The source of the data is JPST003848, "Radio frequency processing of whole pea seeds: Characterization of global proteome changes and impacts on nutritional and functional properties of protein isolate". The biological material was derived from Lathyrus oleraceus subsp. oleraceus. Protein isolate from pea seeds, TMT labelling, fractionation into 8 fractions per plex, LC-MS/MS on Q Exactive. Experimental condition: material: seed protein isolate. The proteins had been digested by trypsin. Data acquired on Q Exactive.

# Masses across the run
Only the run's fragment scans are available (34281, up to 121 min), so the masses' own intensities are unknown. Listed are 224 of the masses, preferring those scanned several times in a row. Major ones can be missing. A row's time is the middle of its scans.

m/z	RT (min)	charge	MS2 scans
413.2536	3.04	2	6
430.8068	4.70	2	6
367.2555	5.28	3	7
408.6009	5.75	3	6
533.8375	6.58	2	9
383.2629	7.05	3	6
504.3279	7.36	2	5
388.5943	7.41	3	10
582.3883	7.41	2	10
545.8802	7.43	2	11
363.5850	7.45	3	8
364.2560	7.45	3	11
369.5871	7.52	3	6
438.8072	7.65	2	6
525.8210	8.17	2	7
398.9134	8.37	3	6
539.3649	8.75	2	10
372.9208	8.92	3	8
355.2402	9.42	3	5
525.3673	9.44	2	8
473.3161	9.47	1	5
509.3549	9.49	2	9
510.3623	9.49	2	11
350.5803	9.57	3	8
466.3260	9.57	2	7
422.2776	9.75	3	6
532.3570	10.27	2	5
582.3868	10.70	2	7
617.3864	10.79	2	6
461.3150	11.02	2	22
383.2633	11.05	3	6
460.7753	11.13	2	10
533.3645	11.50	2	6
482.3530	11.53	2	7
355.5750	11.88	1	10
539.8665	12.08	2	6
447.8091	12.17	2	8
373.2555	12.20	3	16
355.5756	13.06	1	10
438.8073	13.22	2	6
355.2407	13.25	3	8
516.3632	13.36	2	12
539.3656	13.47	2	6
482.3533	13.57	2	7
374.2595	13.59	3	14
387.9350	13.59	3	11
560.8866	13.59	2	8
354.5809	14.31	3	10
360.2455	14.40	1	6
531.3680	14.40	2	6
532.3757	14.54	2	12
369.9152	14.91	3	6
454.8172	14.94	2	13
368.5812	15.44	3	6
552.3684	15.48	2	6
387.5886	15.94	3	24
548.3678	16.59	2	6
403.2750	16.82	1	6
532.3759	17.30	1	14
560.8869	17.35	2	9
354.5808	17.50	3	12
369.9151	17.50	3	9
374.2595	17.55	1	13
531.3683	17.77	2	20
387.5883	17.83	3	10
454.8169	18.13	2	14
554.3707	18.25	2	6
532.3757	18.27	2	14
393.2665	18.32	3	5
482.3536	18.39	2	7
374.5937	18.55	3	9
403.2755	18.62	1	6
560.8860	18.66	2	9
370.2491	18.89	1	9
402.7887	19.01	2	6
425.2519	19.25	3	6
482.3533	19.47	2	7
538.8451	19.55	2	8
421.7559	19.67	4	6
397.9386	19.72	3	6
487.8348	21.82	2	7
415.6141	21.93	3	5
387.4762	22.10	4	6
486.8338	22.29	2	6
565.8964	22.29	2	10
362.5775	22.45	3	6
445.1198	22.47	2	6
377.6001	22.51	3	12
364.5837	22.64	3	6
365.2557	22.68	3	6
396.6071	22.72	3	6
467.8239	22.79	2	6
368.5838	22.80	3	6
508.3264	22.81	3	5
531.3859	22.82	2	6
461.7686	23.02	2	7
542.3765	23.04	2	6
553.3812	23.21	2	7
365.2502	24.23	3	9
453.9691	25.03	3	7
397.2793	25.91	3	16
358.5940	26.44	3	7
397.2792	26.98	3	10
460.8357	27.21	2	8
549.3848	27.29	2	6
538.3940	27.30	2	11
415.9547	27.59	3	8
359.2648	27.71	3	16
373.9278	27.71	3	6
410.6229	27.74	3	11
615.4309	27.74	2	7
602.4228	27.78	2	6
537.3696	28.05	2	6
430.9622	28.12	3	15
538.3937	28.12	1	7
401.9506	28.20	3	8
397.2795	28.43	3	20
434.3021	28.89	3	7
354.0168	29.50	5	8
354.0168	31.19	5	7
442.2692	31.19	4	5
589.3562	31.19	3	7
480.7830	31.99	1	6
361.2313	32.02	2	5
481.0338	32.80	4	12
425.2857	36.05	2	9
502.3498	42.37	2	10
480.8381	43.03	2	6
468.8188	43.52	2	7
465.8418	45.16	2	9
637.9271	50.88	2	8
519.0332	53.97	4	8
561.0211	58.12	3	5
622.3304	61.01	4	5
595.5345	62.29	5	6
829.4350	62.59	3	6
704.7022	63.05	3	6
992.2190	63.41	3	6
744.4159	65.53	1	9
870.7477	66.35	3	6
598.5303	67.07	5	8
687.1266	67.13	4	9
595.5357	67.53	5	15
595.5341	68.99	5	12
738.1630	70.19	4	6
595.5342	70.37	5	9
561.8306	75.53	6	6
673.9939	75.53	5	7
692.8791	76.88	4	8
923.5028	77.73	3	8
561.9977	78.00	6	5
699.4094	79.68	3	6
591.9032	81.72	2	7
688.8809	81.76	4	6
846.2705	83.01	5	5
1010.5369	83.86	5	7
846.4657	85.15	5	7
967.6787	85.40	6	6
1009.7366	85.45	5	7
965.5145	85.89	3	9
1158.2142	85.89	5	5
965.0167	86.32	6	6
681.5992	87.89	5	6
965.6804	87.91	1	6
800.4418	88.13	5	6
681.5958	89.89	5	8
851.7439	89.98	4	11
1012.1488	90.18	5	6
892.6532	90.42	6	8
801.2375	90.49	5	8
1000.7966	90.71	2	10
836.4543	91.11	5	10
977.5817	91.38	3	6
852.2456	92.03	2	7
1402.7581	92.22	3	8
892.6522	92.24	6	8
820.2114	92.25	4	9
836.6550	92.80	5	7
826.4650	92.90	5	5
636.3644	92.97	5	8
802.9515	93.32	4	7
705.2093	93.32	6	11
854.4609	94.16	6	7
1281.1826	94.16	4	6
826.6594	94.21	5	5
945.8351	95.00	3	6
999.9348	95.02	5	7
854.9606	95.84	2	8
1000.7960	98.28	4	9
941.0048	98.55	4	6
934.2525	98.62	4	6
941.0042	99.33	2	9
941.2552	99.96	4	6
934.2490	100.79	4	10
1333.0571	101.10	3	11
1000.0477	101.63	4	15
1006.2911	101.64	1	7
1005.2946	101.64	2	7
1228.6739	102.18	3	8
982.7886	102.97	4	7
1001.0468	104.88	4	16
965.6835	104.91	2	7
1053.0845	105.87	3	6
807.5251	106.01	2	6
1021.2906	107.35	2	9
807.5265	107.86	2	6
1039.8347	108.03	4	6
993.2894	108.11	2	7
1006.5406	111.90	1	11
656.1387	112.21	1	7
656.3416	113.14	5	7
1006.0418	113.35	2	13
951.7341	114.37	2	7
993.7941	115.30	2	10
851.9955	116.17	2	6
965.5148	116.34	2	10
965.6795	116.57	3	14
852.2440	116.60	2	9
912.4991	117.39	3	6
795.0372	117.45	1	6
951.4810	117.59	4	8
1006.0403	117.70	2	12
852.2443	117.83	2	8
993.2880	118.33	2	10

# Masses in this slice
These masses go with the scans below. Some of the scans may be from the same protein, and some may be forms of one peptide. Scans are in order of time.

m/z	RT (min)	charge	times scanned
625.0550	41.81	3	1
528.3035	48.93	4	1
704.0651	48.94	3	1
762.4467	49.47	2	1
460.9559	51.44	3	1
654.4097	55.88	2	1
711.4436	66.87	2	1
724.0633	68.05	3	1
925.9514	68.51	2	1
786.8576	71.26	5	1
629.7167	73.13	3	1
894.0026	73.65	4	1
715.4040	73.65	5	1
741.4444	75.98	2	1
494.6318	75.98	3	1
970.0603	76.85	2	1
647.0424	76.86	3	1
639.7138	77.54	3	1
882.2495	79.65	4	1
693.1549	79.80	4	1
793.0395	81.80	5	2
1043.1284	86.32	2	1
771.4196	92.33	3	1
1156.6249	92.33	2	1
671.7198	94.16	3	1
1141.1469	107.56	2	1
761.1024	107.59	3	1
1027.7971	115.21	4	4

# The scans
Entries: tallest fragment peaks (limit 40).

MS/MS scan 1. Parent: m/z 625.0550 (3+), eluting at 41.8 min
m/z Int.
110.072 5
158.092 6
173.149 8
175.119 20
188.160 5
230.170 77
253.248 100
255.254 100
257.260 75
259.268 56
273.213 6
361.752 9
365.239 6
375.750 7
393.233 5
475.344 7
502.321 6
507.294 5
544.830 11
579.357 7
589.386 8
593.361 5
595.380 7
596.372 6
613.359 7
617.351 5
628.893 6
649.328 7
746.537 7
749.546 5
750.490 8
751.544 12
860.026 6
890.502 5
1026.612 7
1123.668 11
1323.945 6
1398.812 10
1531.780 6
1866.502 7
Peak assignments: y2 (475.344), y3 (589.386), y8 (1026.612), y9 (1123.668), b1 (393.233), b2 (750.490), b2++ (375.750), b6++ (544.830), b9 (1398.812), a1 (365.239), whole tag (230.170)
Putative peptide: [TMT6plex]-YK[TMT6plex]PPSGPVNVK[TMT6plex] [highly likely]
Source protein: Cytosol aminopeptidase domain-containing protein (KIW84_040262, A0A9D4X719)

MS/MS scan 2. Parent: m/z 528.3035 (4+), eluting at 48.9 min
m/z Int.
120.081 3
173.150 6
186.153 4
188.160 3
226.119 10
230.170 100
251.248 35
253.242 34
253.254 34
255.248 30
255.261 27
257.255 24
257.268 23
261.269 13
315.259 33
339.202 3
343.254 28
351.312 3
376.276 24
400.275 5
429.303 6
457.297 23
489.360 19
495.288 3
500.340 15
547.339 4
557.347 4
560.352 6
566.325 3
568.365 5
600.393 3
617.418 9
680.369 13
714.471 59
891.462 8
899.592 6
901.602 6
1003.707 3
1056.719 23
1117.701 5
Peak assignments: y1 (376.276), y3 (547.339), b2 (495.288), b3 (566.325), b4 (680.369), b6 (891.462), whole tag (230.170)
Putative peptide: [TMT6plex]-QHANPNMTITLIGNK[TMT6plex] [highly likely]
Source protein: Ras- protein RABB1c (KIW84_012116, A0A9D5BGP7)

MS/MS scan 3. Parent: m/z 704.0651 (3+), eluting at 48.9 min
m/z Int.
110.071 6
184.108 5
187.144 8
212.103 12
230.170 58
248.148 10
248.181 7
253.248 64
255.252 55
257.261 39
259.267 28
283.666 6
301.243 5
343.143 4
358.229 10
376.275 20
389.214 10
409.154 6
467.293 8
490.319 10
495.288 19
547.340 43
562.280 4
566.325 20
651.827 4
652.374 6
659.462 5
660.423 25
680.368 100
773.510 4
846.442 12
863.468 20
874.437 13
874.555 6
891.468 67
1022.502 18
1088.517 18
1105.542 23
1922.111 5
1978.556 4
Same neutral mass as scan 2, at another charge and at about the same time. Recurring here: scan 2's b2, b3, b4, b6, y1 and y3.
Peak assignments: y1 (376.275), y2 (490.319), y3 (547.340), y4 (660.423), y5 (773.510), y6 (874.555), b1 (358.229), b2 (495.288), b2++ (248.148), b3 (566.325), b3++ (283.666), b4 (680.368), b5++ (389.214), b6 (891.468), b7 (1022.502), b8++ (562.280), b6-NH3 (874.437), b8-H2O (1105.542), a2 (467.293), a4 (652.374), a6 (863.468), int NP-CO (184.108), int NP (212.103), int PNM (343.143), immonium H (110.071), whole tag (230.170)
Putative peptide: [TMT6plex]-QHANPNMTITLIGNK[TMT6plex] [almost certain]
Source protein: Ras- protein RABB1c (KIW84_012116, A0A9D5BGP7)

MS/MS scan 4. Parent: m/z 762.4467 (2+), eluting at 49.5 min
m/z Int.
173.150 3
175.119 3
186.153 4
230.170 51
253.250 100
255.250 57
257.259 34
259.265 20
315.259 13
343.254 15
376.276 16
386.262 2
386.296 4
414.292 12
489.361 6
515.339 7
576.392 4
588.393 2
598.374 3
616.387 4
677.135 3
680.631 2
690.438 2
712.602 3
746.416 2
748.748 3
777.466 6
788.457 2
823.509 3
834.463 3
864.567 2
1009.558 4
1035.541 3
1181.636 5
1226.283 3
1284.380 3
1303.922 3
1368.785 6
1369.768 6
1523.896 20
Peak assignments: y1 (376.276), y2 (489.361), y3 (576.392), y4 (690.438), y5 (777.466), y7 (1009.558), y9 (1181.636), b1 (343.254), b2 (414.292), b3 (515.339), b4 (616.387), b6 (834.463), b8 (1035.541), b4-H2O (598.374), a1 (315.259), a2 (386.296), a4 (588.393), prec (1523.896), whole tag (230.170)
Putative peptide: [TMT6plex]-LATTMSNSLK[TMT6plex] [almost certain]
Source protein: Villin-2 (KIW84_032499, A0A9D4XV13)

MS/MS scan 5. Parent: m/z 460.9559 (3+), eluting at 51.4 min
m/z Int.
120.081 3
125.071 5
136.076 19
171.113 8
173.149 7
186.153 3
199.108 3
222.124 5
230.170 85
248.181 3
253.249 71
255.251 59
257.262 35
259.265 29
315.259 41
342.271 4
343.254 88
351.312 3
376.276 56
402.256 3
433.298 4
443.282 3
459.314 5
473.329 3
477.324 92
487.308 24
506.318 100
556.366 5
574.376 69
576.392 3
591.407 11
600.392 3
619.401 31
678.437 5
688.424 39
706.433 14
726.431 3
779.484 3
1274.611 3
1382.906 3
Peak assignments: y1 (376.276), y2 (477.324), y3 (574.376), b1 (343.254), b2 (506.318), b3 (619.401), b4 (706.433), y2-H2O (459.314), y3-H2O (556.366), b4-H2O (688.424), a1 (315.259), a3 (591.407), a4 (678.437), int TP-CO (171.113), int TP (199.108), immonium Y (136.076), whole tag (230.170)
Putative peptide: [TMT6plex]-IYLSTPTK[TMT6plex] [almost certain]
Source protein: glucose-6-phosphate 1-epimerase (KIW84_014049, A0A9D5GYM1)

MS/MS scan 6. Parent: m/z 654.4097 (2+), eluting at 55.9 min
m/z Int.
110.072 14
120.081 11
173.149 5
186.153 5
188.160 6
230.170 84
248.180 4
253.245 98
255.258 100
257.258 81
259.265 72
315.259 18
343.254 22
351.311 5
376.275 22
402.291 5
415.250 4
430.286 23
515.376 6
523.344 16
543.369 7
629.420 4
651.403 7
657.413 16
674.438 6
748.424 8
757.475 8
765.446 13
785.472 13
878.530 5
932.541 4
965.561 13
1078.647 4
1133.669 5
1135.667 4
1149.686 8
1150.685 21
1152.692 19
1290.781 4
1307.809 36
Peak assignments: y1 (376.275), y2 (523.344), y3 (651.403), y4 (765.446), y5 (878.530), y6 (965.561), b1 (343.254), b2 (430.286), b3 (543.369), b4 (657.413), b5 (785.472), b6 (932.541), y4-NH3 (748.424), a1 (315.259), a2 (402.291), a3 (515.376), a4 (629.420), a5 (757.475), prec (1307.809), immonium F (120.081), whole tag (230.170)
Putative peptide: [TMT6plex]-LSLNQFK[TMT6plex] [almost certain]
Source protein: Uncharacterized protein (KIW84_071865, A0A9D4VK59)

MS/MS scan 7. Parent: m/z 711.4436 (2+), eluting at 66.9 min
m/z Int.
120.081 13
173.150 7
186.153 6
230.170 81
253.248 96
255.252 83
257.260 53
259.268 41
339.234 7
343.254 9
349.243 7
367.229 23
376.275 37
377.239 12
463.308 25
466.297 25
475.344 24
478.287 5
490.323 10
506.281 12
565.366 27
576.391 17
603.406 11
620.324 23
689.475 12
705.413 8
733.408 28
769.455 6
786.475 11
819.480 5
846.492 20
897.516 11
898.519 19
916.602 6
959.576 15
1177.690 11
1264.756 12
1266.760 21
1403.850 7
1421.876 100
Peak assignments: y1 (376.275), y2 (463.308), y3 (576.391), y4 (689.475), y6 (916.602), b1 (377.239), b2 (506.281), b3 (620.324), b4 (733.408), b5 (846.492), b6 (959.576), a1 (349.243), a2 (478.287), a4 (705.413), prec (1421.876), immonium F (120.081), whole tag (230.170)
Putative peptide: [TMT6plex]-FENLILSK[TMT6plex] [almost certain]
Source protein: Cytosol aminopeptidase domain-containing protein (KIW84_040262, A0A9D4X719)

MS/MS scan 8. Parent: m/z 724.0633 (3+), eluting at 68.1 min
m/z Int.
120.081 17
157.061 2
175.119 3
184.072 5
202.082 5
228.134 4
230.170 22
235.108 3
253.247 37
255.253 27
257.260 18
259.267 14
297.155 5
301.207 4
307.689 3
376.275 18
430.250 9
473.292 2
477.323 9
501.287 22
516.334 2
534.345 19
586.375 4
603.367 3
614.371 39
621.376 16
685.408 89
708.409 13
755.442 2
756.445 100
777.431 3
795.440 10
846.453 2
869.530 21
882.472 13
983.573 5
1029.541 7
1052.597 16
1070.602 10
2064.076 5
Peak assignments: y1 (376.275), y2 (477.323), y3 (534.345), y4 (621.376), y5 (708.409), y6 (795.440), y7 (882.472), y8 (1029.541), b1 (301.207), b2 (430.250), b3 (501.287), b4 (614.371), b5 (685.408), b6 (756.445), b7 (869.530), b8 (983.573), b9 (1070.602), y3-H2O (516.334), y4-H2O (603.367), y6-H2O (777.431), b9-H2O (1052.597), a3 (473.292), a4 (586.375), int NS-H2O (184.072), int NS (202.082), int LN (228.134), int FS (235.108), immonium F (120.081), whole tag (230.170)
Putative peptide: [TMT6plex]-AEALAALNSAFSSSSGTK[TMT6plex] [almost certain]
Source protein: Villin-2 (KIW84_032499, A0A9D4XV13)

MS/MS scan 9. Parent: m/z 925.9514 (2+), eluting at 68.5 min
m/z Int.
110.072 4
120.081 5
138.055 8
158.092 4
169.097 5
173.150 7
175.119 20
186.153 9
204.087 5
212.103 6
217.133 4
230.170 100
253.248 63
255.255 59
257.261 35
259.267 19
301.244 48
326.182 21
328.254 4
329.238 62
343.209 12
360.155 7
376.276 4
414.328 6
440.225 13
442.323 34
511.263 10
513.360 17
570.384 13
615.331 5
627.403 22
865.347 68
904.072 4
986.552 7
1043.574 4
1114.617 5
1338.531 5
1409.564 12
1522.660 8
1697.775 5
Peak assignments: y1 (175.119), y3 (343.209), y8 (865.347), y13 (1338.531), y14 (1409.564), y15 (1522.660), b1 (329.238), b2 (442.323), b3 (513.360), b4 (570.384), b5 (627.403), b8 (986.552), b9 (1043.574), b10 (1114.617), y1-NH3 (158.092), y3-NH3 (326.182), y4-NH3 (440.225), a1 (301.244), a2 (414.328), int PA (169.097), int NP (212.103), int PFD (360.155), immonium F (120.081), whole tag (230.170)
Putative peptide: [+229.1629]-VLAGGPFDGAC[+45.9877]MNPAR [highly likely]
Source protein: Probable aquaporin TIP-type (KIW84_061473, A0A9D4W353)

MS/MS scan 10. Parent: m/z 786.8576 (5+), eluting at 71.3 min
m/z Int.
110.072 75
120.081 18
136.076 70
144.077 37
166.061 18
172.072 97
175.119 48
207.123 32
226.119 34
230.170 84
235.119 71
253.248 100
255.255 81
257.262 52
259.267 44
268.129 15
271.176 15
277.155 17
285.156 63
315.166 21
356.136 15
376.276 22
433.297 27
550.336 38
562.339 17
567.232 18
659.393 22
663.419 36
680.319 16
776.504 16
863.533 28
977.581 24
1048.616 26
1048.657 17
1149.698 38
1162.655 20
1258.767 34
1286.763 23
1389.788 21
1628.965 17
Peak assignments: y1 (376.276), y2 (433.297), y3 (562.339), y4 (659.393), b5 (1048.657), b6 (1149.698), b7 (1286.763), a7 (1258.767), immonium H (110.072), immonium F (120.081), immonium Y (136.076), whole tag (230.170)
Putative peptide: [TMT6plex]-K[TMT6plex]IAYNTHLIDVSNK[TMT6plex]PQWFLEVSPEGK[TMT6plex] [more likely than not]
Source protein: glutathione transferase (KIW84_033383, A0A9D4Y163), if the peptide is right

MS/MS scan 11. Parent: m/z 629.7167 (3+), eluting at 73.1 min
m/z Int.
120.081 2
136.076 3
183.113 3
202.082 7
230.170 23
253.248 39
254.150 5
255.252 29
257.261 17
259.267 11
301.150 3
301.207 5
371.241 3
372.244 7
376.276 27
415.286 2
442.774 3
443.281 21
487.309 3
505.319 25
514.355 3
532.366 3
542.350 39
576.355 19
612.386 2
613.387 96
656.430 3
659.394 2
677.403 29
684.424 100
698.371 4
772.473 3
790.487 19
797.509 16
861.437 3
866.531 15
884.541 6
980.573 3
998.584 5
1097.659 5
Peak assignments: y1 (376.276), y2 (505.319), y3 (576.355), y4 (677.403), y5 (790.487), b1 (301.207), b2 (372.244), b3 (443.281), b4 (542.350), b5 (613.387), b6 (684.424), b7 (797.509), b8 (884.541), b9 (998.584), b10 (1097.659), y2-H2O (487.309), y4-H2O (659.394), y5-H2O (772.473), b8-H2O (866.531), b9-H2O (980.573), a3 (415.286), a4 (514.355), a6 (656.430), int SN (202.082), int SNV (301.150), whole tag (230.170)
Putative peptide: [TMT6plex]-AAAVAALSNVLTAEK[TMT6plex] [almost certain]
Source protein: Villin-2 (KIW84_032499, A0A9D4XV13)

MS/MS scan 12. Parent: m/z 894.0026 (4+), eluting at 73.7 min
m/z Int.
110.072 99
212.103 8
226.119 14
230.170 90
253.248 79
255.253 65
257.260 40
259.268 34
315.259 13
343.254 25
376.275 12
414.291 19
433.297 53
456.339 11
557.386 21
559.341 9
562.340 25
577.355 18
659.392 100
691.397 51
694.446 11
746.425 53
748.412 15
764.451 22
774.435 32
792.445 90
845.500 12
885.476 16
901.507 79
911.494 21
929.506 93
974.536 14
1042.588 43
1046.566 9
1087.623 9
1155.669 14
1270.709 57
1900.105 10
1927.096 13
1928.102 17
Peak assignments: y1 (376.275), y2 (433.297), y3 (562.340), y4 (659.392), y5 (746.425), y6 (845.500), y7 (974.536), y8 (1087.623), b1 (343.254), b2 (414.291), b3 (577.355), b4 (691.397), b5 (792.445), b6 (929.506), b7 (1042.588), b8 (1155.669), b9 (1270.709), b13 (1928.102), b3-H2O (559.341), b5-H2O (774.435), b6-H2O (911.494), a1 (315.259), a5 (764.451), a6 (901.507), a13 (1900.105), int PQ (226.119), immonium H (110.072), whole tag (230.170)
Putative peptide: [TMT6plex]-IAYNTHLIDVSNK[TMT6plex]PQWFLEVSPEGK[TMT6plex] [almost certain]
Source protein: glutathione transferase (KIW84_033383, A0A9D4Y163)

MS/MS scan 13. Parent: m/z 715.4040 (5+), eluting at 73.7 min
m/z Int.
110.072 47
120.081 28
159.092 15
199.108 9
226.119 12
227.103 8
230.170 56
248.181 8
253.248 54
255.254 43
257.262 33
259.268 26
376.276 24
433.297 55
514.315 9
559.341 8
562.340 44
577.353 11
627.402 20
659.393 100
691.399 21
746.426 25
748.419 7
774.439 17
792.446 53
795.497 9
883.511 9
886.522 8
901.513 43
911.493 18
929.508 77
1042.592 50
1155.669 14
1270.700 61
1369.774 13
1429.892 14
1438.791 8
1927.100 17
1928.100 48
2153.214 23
The same neutral mass as scan 12, at another charge and at about the same time. Shared peaks include that scan's b8, b9, b13, y1, y2, y3, y4 and y5.
Peak assignments: y1 (376.276), y2 (433.297), y3 (562.340), y4 (659.393), y5 (746.426), b3 (577.353), b4 (691.399), b5 (792.446), b6 (929.508), b7 (1042.592), b8 (1155.669), b9 (1270.700), b10 (1369.774), b13 (1928.100), b15 (2153.214), b3-H2O (559.341), b5-H2O (774.439), b6-H2O (911.493), b11-H2O (1438.791), a6 (901.513), int PE-CO (199.108), int PQ (226.119), int PE (227.103), immonium H (110.072), immonium F (120.081), immonium W (159.092), whole tag (230.170)
Putative peptide: [TMT6plex]-IAYNTHLIDVSNK[TMT6plex]PQWFLEVSPEGK[TMT6plex] [almost certain]
Source protein: glutathione transferase (KIW84_033383, A0A9D4Y163)

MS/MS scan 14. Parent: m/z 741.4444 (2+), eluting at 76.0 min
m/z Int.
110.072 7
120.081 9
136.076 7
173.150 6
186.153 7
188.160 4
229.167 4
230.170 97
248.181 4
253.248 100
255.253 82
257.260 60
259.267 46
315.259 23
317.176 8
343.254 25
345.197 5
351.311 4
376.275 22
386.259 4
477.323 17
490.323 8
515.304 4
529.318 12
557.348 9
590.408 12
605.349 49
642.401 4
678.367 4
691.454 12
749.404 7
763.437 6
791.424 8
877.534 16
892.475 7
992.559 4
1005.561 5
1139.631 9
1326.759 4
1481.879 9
Peak assignments: y1 (376.275), y2 (477.323), y3 (590.408), y4 (691.454), y5 (877.534), y6 (992.559), y7 (1139.631), b1 (343.254), b2 (490.323), b3 (605.349), b4 (791.424), b5 (892.475), b6 (1005.561), a1 (315.259), a4 (763.437), prec (1481.879), immonium F (120.081), whole tag (230.170)
Putative peptide: [TMT6plex]-IFDWTLTK[TMT6plex] [almost certain]
Source protein: NADP-dependent oxidoreductase domain-containing protein (KIW84_020077, A0A9D4Y8Q0)

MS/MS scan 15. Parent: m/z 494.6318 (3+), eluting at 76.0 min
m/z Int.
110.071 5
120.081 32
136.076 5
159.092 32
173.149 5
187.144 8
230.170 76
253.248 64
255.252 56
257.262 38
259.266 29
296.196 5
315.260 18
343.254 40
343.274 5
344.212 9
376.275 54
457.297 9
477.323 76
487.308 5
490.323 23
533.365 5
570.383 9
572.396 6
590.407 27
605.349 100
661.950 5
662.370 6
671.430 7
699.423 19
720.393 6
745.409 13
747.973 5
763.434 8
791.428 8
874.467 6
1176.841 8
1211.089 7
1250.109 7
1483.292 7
Same neutral mass as scan 14, in a different charge state and at about the same time. Recurring here: scan 14's b1, b2, b3, b4, y1, y2 and y3.
Peak assignments: y1 (376.275), y2 (477.323), y3 (590.407), b1 (343.254), b2 (490.323), b3 (605.349), b4 (791.428), y3-H2O (572.396), b5-H2O (874.467), a1 (315.260), a4 (763.434), immonium F (120.081), immonium W (159.092), whole tag (230.170)
Putative peptide: [TMT6plex]-IFDWTLTK[TMT6plex] [almost certain]
Source protein: NADP-dependent oxidoreductase domain-containing protein (KIW84_020077, A0A9D4Y8Q0)

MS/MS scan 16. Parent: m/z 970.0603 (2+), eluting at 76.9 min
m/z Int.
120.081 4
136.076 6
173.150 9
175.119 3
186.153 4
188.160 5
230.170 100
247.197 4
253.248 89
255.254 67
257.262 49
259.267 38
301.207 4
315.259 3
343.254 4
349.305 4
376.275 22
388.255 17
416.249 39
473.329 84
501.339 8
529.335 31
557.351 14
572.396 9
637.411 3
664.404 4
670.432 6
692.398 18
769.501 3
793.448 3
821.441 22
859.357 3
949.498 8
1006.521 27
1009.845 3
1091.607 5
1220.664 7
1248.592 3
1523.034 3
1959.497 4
Peak assignments: y1 (376.275), y2 (473.329), y3 (572.396), b1 (416.249), b2 (529.335), b3 (692.398), b4 (821.441), b5 (949.498), b6 (1006.521), b8 (1220.664), a1 (388.255), a2 (501.339), a3 (664.404), a4 (793.448), immonium F (120.081), immonium Y (136.076), whole tag (230.170)
Putative peptide: [TMT6plex]-WLYEQGITFVPK[TMT6plex] [almost certain]
Source protein: NADP-dependent oxidoreductase domain-containing protein (KIW84_020077, A0A9D4Y8Q0)

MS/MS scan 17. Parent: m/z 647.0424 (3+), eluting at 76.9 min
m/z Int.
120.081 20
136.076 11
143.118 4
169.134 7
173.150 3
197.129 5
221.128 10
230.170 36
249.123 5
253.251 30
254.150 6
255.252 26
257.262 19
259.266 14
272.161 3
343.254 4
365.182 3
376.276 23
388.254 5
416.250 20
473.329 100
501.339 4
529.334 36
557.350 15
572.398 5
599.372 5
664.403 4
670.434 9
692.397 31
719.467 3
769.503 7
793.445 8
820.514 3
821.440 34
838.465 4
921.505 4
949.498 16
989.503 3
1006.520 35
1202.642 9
Same neutral mass as scan 16, in a different charge state and at about the same time. The peaks in common include scan 16's b2, b3, b4, b5, b6, y1, y2 and y3.
Peak assignments: y1 (376.276), y2 (473.329), y3 (572.398), y4 (719.467), y5 (820.514), b1 (416.250), b2 (529.334), b3 (692.397), b4 (821.440), b5 (949.498), b6 (1006.520), b6-NH3 (989.503), b8-H2O (1202.642), a1 (388.254), a2 (501.339), a3 (664.403), a4 (793.445), a5 (921.505), int VP-CO (169.134), int VP (197.129), int TF-CO (221.128), int TF (249.123), int GIT-H2O (254.150), int GIT (272.161), immonium F (120.081), immonium Y (136.076), whole tag (230.170)
Putative peptide: [TMT6plex]-WLYEQGITFVPK[TMT6plex] [almost certain]
Source protein: NADP-dependent oxidoreductase domain-containing protein (KIW84_020077, A0A9D4Y8Q0)

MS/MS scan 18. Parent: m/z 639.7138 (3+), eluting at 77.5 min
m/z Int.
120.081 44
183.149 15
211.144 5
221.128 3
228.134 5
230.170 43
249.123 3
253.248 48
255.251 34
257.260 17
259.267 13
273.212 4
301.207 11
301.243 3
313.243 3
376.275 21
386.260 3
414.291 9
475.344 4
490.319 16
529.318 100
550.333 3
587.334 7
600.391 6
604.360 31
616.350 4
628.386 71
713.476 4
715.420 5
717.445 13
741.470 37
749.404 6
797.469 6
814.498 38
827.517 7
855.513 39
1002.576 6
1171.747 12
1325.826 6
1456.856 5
Peak assignments: y1 (376.275), y2 (490.319), y3 (604.360), y4 (717.445), y5 (814.498), b1 (301.207), b2 (414.291), b3 (529.318), b4 (628.386), b5 (741.470), b6 (855.513), b7 (1002.576), y3-NH3 (587.334), y5-NH3 (797.469), a1 (273.212), a4 (600.391), a5 (713.476), a6 (827.517), int PL-CO (183.149), int PL (211.144), int FT-CO (221.128), int LN (228.134), int FT (249.123), immonium F (120.081), whole tag (230.170)
Putative peptide: [TMT6plex]-ALDVLNFTPLNNK[TMT6plex] [almost certain]
Source protein: Polyadenylate-binding protein (KIW84_060351, A0A9D4W2D5)

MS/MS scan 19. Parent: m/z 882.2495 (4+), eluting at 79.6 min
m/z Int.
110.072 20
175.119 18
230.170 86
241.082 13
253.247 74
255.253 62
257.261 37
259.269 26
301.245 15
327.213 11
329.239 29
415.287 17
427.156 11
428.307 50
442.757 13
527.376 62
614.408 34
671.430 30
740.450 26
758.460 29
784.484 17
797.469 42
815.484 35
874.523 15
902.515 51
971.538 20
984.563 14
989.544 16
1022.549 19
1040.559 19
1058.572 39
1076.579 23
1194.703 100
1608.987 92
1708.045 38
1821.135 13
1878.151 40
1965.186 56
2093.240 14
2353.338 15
Peak assignments: y1 (175.119), y6 (784.484), y8 (984.563), y10 (1194.703), y12 (1608.987), y13 (1708.045), y14 (1821.135), y15 (1878.151), y16 (1965.186), y17 (2093.240), b1 (329.239), b2 (428.307), b3 (527.376), b4 (614.408), b5 (671.430), b6 (758.460), b7 (815.484), b8 (902.515), b9 (989.544), b10 (1076.579), b6-H2O (740.450), b7-H2O (797.469), b10-H2O (1058.572), a1 (301.245), a8 (874.523), int GK[TMT6plex] (415.287), immonium H (110.072), whole tag (230.170)
Putative peptide: [TMT6plex]-VVVSGSGSSSVEEQSGLVGK[TMT6plex]PLAEVIHLFR [almost certain]
Source protein: phosphoribosylformylglycinamidine synthase (KIW84_070666, A0A9D4VG90)

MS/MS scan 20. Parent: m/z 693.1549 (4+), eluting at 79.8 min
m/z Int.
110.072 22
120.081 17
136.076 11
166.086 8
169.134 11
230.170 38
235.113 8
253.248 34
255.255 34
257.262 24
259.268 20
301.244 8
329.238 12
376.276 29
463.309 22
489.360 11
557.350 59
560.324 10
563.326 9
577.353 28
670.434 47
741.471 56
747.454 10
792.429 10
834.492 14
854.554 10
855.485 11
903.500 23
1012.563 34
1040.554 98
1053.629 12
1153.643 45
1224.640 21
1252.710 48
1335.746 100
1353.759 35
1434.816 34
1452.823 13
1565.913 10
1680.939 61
Peak assignments: y1 (376.276), y2 (463.309), y3 (577.353), y5 (747.454), y6 (834.492), b7 (903.500), b8 (1040.554), b9 (1153.643), b10 (1252.710), b11 (1353.759), b12 (1452.823), b13 (1565.913), b14 (1680.939), y3-NH3 (560.324), b11-H2O (1335.746), b12-H2O (1434.816), a8 (1012.563), immonium H (110.072), whole tag (230.170)
Putative peptide: [TMT6plex]-SIIESSGHLVTVIDLAASGINSK[TMT6plex] [highly likely]
Source protein: (S)-hydroxynitrile lyase (KIW84_042723, A0A9D4XFZ5)

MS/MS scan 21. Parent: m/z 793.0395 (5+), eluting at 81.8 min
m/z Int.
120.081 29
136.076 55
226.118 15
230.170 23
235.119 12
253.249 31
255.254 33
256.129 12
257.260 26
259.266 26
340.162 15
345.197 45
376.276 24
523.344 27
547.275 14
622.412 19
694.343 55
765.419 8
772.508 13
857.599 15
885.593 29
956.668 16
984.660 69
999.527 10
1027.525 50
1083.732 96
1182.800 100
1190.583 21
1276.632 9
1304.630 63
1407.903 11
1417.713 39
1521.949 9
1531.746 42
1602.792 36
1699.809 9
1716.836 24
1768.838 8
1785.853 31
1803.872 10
Peak assignments: none made
Putative peptide: unknown

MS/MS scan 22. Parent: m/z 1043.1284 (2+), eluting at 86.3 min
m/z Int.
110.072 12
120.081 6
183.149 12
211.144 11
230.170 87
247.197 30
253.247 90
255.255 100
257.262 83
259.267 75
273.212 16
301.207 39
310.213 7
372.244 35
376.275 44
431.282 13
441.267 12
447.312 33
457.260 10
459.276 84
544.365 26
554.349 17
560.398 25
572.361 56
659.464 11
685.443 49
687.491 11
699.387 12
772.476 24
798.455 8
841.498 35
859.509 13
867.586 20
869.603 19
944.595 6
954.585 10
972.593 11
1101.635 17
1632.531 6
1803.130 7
Peak assignments: none made
Putative peptide: unknown

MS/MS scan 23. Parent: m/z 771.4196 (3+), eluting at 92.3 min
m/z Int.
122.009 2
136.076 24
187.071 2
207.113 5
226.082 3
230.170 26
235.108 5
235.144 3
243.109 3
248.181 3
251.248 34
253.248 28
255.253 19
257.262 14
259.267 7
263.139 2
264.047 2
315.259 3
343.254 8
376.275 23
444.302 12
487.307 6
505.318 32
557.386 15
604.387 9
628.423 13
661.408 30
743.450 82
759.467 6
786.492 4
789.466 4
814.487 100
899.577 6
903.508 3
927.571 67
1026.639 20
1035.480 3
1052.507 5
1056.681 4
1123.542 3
Peak assignments: y1 (376.275), y2 (505.318), y3 (604.387), y4 (661.408), y5 (789.466), y6 (903.508), y7 (1052.507), y8 (1123.542), b1 (343.254), b2 (444.302), b3 (557.386), b4 (628.423), b5 (743.450), b6 (814.487), b7 (927.571), b8 (1026.639), y2-H2O (487.307), y7-NH3 (1035.480), a1 (315.259), a6 (786.492), a7 (899.577), int AD (187.071), int YA-CO (207.113), int YA (235.108), int VY-CO (235.144), int NQ (243.109), int VY (263.139), int C[+45.9877]N (264.047), immonium Y (136.076), whole tag (230.170)
Putative peptide: [+229.1629]-LTLADALVYAC[+45.9877]NQGVEK[+229.1629] [highly likely]
Source protein: Cytosol aminopeptidase domain-containing protein (KIW84_040262, A0A9D4X719)

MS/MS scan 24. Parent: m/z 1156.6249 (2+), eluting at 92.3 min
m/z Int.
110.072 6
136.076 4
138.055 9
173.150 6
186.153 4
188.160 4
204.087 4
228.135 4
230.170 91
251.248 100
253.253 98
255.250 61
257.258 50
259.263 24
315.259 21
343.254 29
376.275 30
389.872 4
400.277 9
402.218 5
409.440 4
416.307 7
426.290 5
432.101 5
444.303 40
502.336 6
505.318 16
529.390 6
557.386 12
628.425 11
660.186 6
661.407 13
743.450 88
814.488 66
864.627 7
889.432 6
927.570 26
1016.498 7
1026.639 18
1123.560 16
The same neutral mass as scan 23, in a different charge state and at about the same time. Shared peaks include that scan's b4, b5, b6, b7, b8, y1, y2 and y4.
Peak assignments: y1 (376.275), y2 (505.318), y4 (661.407), b1 (343.254), b2 (444.303), b3 (557.386), b4 (628.425), b5 (743.450), b6 (814.488), b7 (927.570), b8 (1026.639), b2-H2O (426.290), a1 (315.259), a2 (416.307), a3 (529.390), immonium Y (136.076), whole tag (230.170)
Putative peptide: [+229.1629]-LTLADALVYAC[+45.9877]NQGVEK[+229.1629] [highly likely]
Source protein: Cytosol aminopeptidase domain-containing protein (KIW84_040262, A0A9D4X719)

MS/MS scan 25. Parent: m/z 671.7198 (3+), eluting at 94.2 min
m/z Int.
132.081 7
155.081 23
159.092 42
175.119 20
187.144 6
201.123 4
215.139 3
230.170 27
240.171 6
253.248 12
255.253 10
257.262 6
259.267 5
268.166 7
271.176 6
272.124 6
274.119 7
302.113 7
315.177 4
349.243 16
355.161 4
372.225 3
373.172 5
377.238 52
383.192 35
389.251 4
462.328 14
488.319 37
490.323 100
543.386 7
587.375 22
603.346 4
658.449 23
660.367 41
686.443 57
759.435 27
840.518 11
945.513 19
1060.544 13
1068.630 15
Peak assignments: y1 (175.119), y3 (389.251), y4 (488.319), y5 (603.346), y6 (660.367), y7 (759.435), y8 (945.513), y9 (1060.544), b1 (377.238), b2 (490.323), b3 (587.375), b4 (686.443), b6 (840.518), b8 (1068.630), y2-NH3 (271.176), y3-NH3 (372.225), a1 (349.243), a2 (462.328), a4 (658.449), int PG (155.081), int TI-CO (187.144), int VT (201.123), int TI (215.139), int PGI (268.166), int VGD (272.124), int DW-CO (274.119), int DW (302.113), int GDVT (373.172), int PGID (383.192), immonium W (159.092), whole tag (230.170)
Putative peptide: [TMT6plex]-FLPVPGIDWVGDVTIR [almost certain]
Source protein: Uncharacterized protein (KIW84_040507, A0A9D5AQX0)

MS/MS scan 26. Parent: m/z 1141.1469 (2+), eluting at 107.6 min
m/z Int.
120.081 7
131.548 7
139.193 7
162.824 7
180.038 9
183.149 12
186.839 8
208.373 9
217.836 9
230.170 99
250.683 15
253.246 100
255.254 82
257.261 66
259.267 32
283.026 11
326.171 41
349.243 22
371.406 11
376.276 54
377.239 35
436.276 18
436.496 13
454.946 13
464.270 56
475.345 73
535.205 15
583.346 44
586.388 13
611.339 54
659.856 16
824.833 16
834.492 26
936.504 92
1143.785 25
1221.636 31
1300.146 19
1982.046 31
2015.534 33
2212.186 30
Peak assignments: y1 (376.276), y2 (475.345), y5 (834.492), b1 (377.239), b2 (464.270), b3 (611.339), b6 (936.504), b9 (1221.636), a1 (349.243), a2 (436.276), a3 (583.346), int PID (326.171), immonium F (120.081), whole tag (230.170)
Putative peptide: [TMT6plex]-FSFPIDVADLLPFDVK[TMT6plex] [almost certain]
Source protein: NADP-dependent oxidoreductase domain-containing protein (KIW84_020077, A0A9D4Y8Q0)

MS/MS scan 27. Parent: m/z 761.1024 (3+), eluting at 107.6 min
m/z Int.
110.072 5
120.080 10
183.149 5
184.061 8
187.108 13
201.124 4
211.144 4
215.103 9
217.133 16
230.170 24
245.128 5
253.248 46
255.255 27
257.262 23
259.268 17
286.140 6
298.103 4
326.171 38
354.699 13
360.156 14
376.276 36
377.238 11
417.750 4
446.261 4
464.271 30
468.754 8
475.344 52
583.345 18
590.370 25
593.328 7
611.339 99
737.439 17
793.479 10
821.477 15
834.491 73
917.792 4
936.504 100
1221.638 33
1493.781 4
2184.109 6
The same neutral mass as scan 26, at another charge and at about the same time. Recurring here: scan 26's b1, b2, b3, b6, b9, y1, y2 and y5.
Peak assignments: y1 (376.276), y2 (475.344), y3 (590.370), y4 (737.439), y5 (834.491), y5++ (417.750), b1 (377.238), b2 (464.271), b3 (611.339), b5 (821.477), b6 (936.504), b9 (1221.638), b2-H2O (446.261), b3-H2O (593.328), a3 (583.345), a5 (793.479), int PI-CO (183.149), int DV-CO (187.108), int PI (211.144), int DV (215.103), int FP-CO (217.133), int FP (245.128), int DVA (286.140), int PID (326.171), int PFD (360.156), immonium F (120.080), whole tag (230.170)
Putative peptide: [TMT6plex]-FSFPIDVADLLPFDVK[TMT6plex] [almost certain]
Source protein: NADP-dependent oxidoreductase domain-containing protein (KIW84_020077, A0A9D4Y8Q0)

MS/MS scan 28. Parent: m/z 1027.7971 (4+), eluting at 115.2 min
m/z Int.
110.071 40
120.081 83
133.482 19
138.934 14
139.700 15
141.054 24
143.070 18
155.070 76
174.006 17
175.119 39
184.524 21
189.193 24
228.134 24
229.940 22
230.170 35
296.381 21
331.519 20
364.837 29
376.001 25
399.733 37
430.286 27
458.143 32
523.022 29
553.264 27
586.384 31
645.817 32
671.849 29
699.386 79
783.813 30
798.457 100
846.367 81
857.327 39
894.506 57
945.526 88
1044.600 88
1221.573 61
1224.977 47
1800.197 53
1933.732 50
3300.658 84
Peak assignments: none made
Putative peptide: no reliable match

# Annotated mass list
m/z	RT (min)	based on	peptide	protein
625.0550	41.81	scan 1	[TMT6plex]-YK[TMT6plex]PPSGPVNVK[TMT6plex]	Cytosol aminopeptidase domain-containing protein (A0A9D4X719)
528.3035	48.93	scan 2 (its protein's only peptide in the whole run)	[TMT6plex]-QHANPNMTITLIGNK[TMT6plex]	Ras- protein RABB1c (A0A9D5BGP7) (rests on one peptide)
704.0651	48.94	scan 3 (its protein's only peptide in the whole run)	[TMT6plex]-QHANPNMTITLIGNK[TMT6plex]	Ras- protein RABB1c (A0A9D5BGP7) (rests on one peptide)
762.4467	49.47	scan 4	[TMT6plex]-LATTMSNSLK[TMT6plex]	Villin-2 (A0A9D4XV13)
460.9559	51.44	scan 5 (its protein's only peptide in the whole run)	[TMT6plex]-IYLSTPTK[TMT6plex]	glucose-6-phosphate 1-epimerase (A0A9D5GYM1) (rests on one peptide)
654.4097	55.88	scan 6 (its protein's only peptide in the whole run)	[TMT6plex]-LSLNQFK[TMT6plex]	Uncharacterized protein (A0A9D4VK59) (rests on one peptide)
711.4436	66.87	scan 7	[TMT6plex]-FENLILSK[TMT6plex]	Cytosol aminopeptidase domain-containing protein (A0A9D4X719)
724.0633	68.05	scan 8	[TMT6plex]-AEALAALNSAFSSSSGTK[TMT6plex]	Villin-2 (A0A9D4XV13)
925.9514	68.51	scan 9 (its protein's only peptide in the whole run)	[+229.1629]-VLAGGPFDGAC[+45.9877]MNPAR	Probable aquaporin TIP-type (A0A9D4W353) (rests on one peptide)
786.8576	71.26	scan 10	[TMT6plex]-K[TMT6plex]IAYNTHLIDVSNK[TMT6plex]PQWFLEVSPEGK[TMT6plex] (uncertain)	glutathione transferase (A0A9D4Y163), if the peptide is right
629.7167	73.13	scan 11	[TMT6plex]-AAAVAALSNVLTAEK[TMT6plex]	Villin-2 (A0A9D4XV13)
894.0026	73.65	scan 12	[TMT6plex]-IAYNTHLIDVSNK[TMT6plex]PQWFLEVSPEGK[TMT6plex]	glutathione transferase (A0A9D4Y163)
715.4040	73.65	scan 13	[TMT6plex]-IAYNTHLIDVSNK[TMT6plex]PQWFLEVSPEGK[TMT6plex]	glutathione transferase (A0A9D4Y163)
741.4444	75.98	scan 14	[TMT6plex]-IFDWTLTK[TMT6plex]	NADP-dependent oxidoreductase domain-containing protein (A0A9D4Y8Q0)
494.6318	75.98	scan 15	[TMT6plex]-IFDWTLTK[TMT6plex]	NADP-dependent oxidoreductase domain-containing protein (A0A9D4Y8Q0)
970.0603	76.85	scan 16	[TMT6plex]-WLYEQGITFVPK[TMT6plex]	NADP-dependent oxidoreductase domain-containing protein (A0A9D4Y8Q0)
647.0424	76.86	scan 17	[TMT6plex]-WLYEQGITFVPK[TMT6plex]	NADP-dependent oxidoreductase domain-containing protein (A0A9D4Y8Q0)
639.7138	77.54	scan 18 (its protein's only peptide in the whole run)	[TMT6plex]-ALDVLNFTPLNNK[TMT6plex]	Polyadenylate-binding protein (A0A9D4W2D5) (rests on one peptide)
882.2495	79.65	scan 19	[TMT6plex]-VVVSGSGSSSVEEQSGLVGK[TMT6plex]PLAEVIHLFR	phosphoribosylformylglycinamidine synthase (A0A9D4VG90)
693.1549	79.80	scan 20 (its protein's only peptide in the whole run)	[TMT6plex]-SIIESSGHLVTVIDLAASGINSK[TMT6plex]	(S)-hydroxynitrile lyase (A0A9D4XFZ5) (rests on one peptide)
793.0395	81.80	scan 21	unlabelled	-
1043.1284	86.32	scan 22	unlabelled	-
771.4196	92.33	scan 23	[+229.1629]-LTLADALVYAC[+45.9877]NQGVEK[+229.1629]	Cytosol aminopeptidase domain-containing protein (A0A9D4X719)
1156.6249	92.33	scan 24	[+229.1629]-LTLADALVYAC[+45.9877]NQGVEK[+229.1629]	Cytosol aminopeptidase domain-containing protein (A0A9D4X719)
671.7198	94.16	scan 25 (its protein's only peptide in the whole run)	[TMT6plex]-FLPVPGIDWVGDVTIR	Uncharacterized protein (A0A9D5AQX0) (rests on one peptide)
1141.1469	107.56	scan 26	[TMT6plex]-FSFPIDVADLLPFDVK[TMT6plex]	NADP-dependent oxidoreductase domain-containing protein (A0A9D4Y8Q0)
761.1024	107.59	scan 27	[TMT6plex]-FSFPIDVADLLPFDVK[TMT6plex]	NADP-dependent oxidoreductase domain-containing protein (A0A9D4Y8Q0)
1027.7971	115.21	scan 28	unlabelled	-

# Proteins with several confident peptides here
- Scans 1, 7, 23 and 24: 3 peptides of Cytosol aminopeptidase domain-containing protein (KIW84_040262, A0A9D4X719). These scans cover residues 105-112, 327-337 and 433-449 of its 574 residues.
- Scans 4, 8 and 11: 3 peptides of Villin-2 (KIW84_032499, A0A9D4XV13). These scans cover residues 458-467, 797-814 and 830-844 of its 981 residues.
- Scans 14, 15, 16, 17, 26 and 27: 3 peptides of NADP-dependent oxidoreductase domain-containing protein (KIW84_020077, A0A9D4Y8Q0). These scans cover residues 130-145, 252-263 and 276-283 of its 314 residues.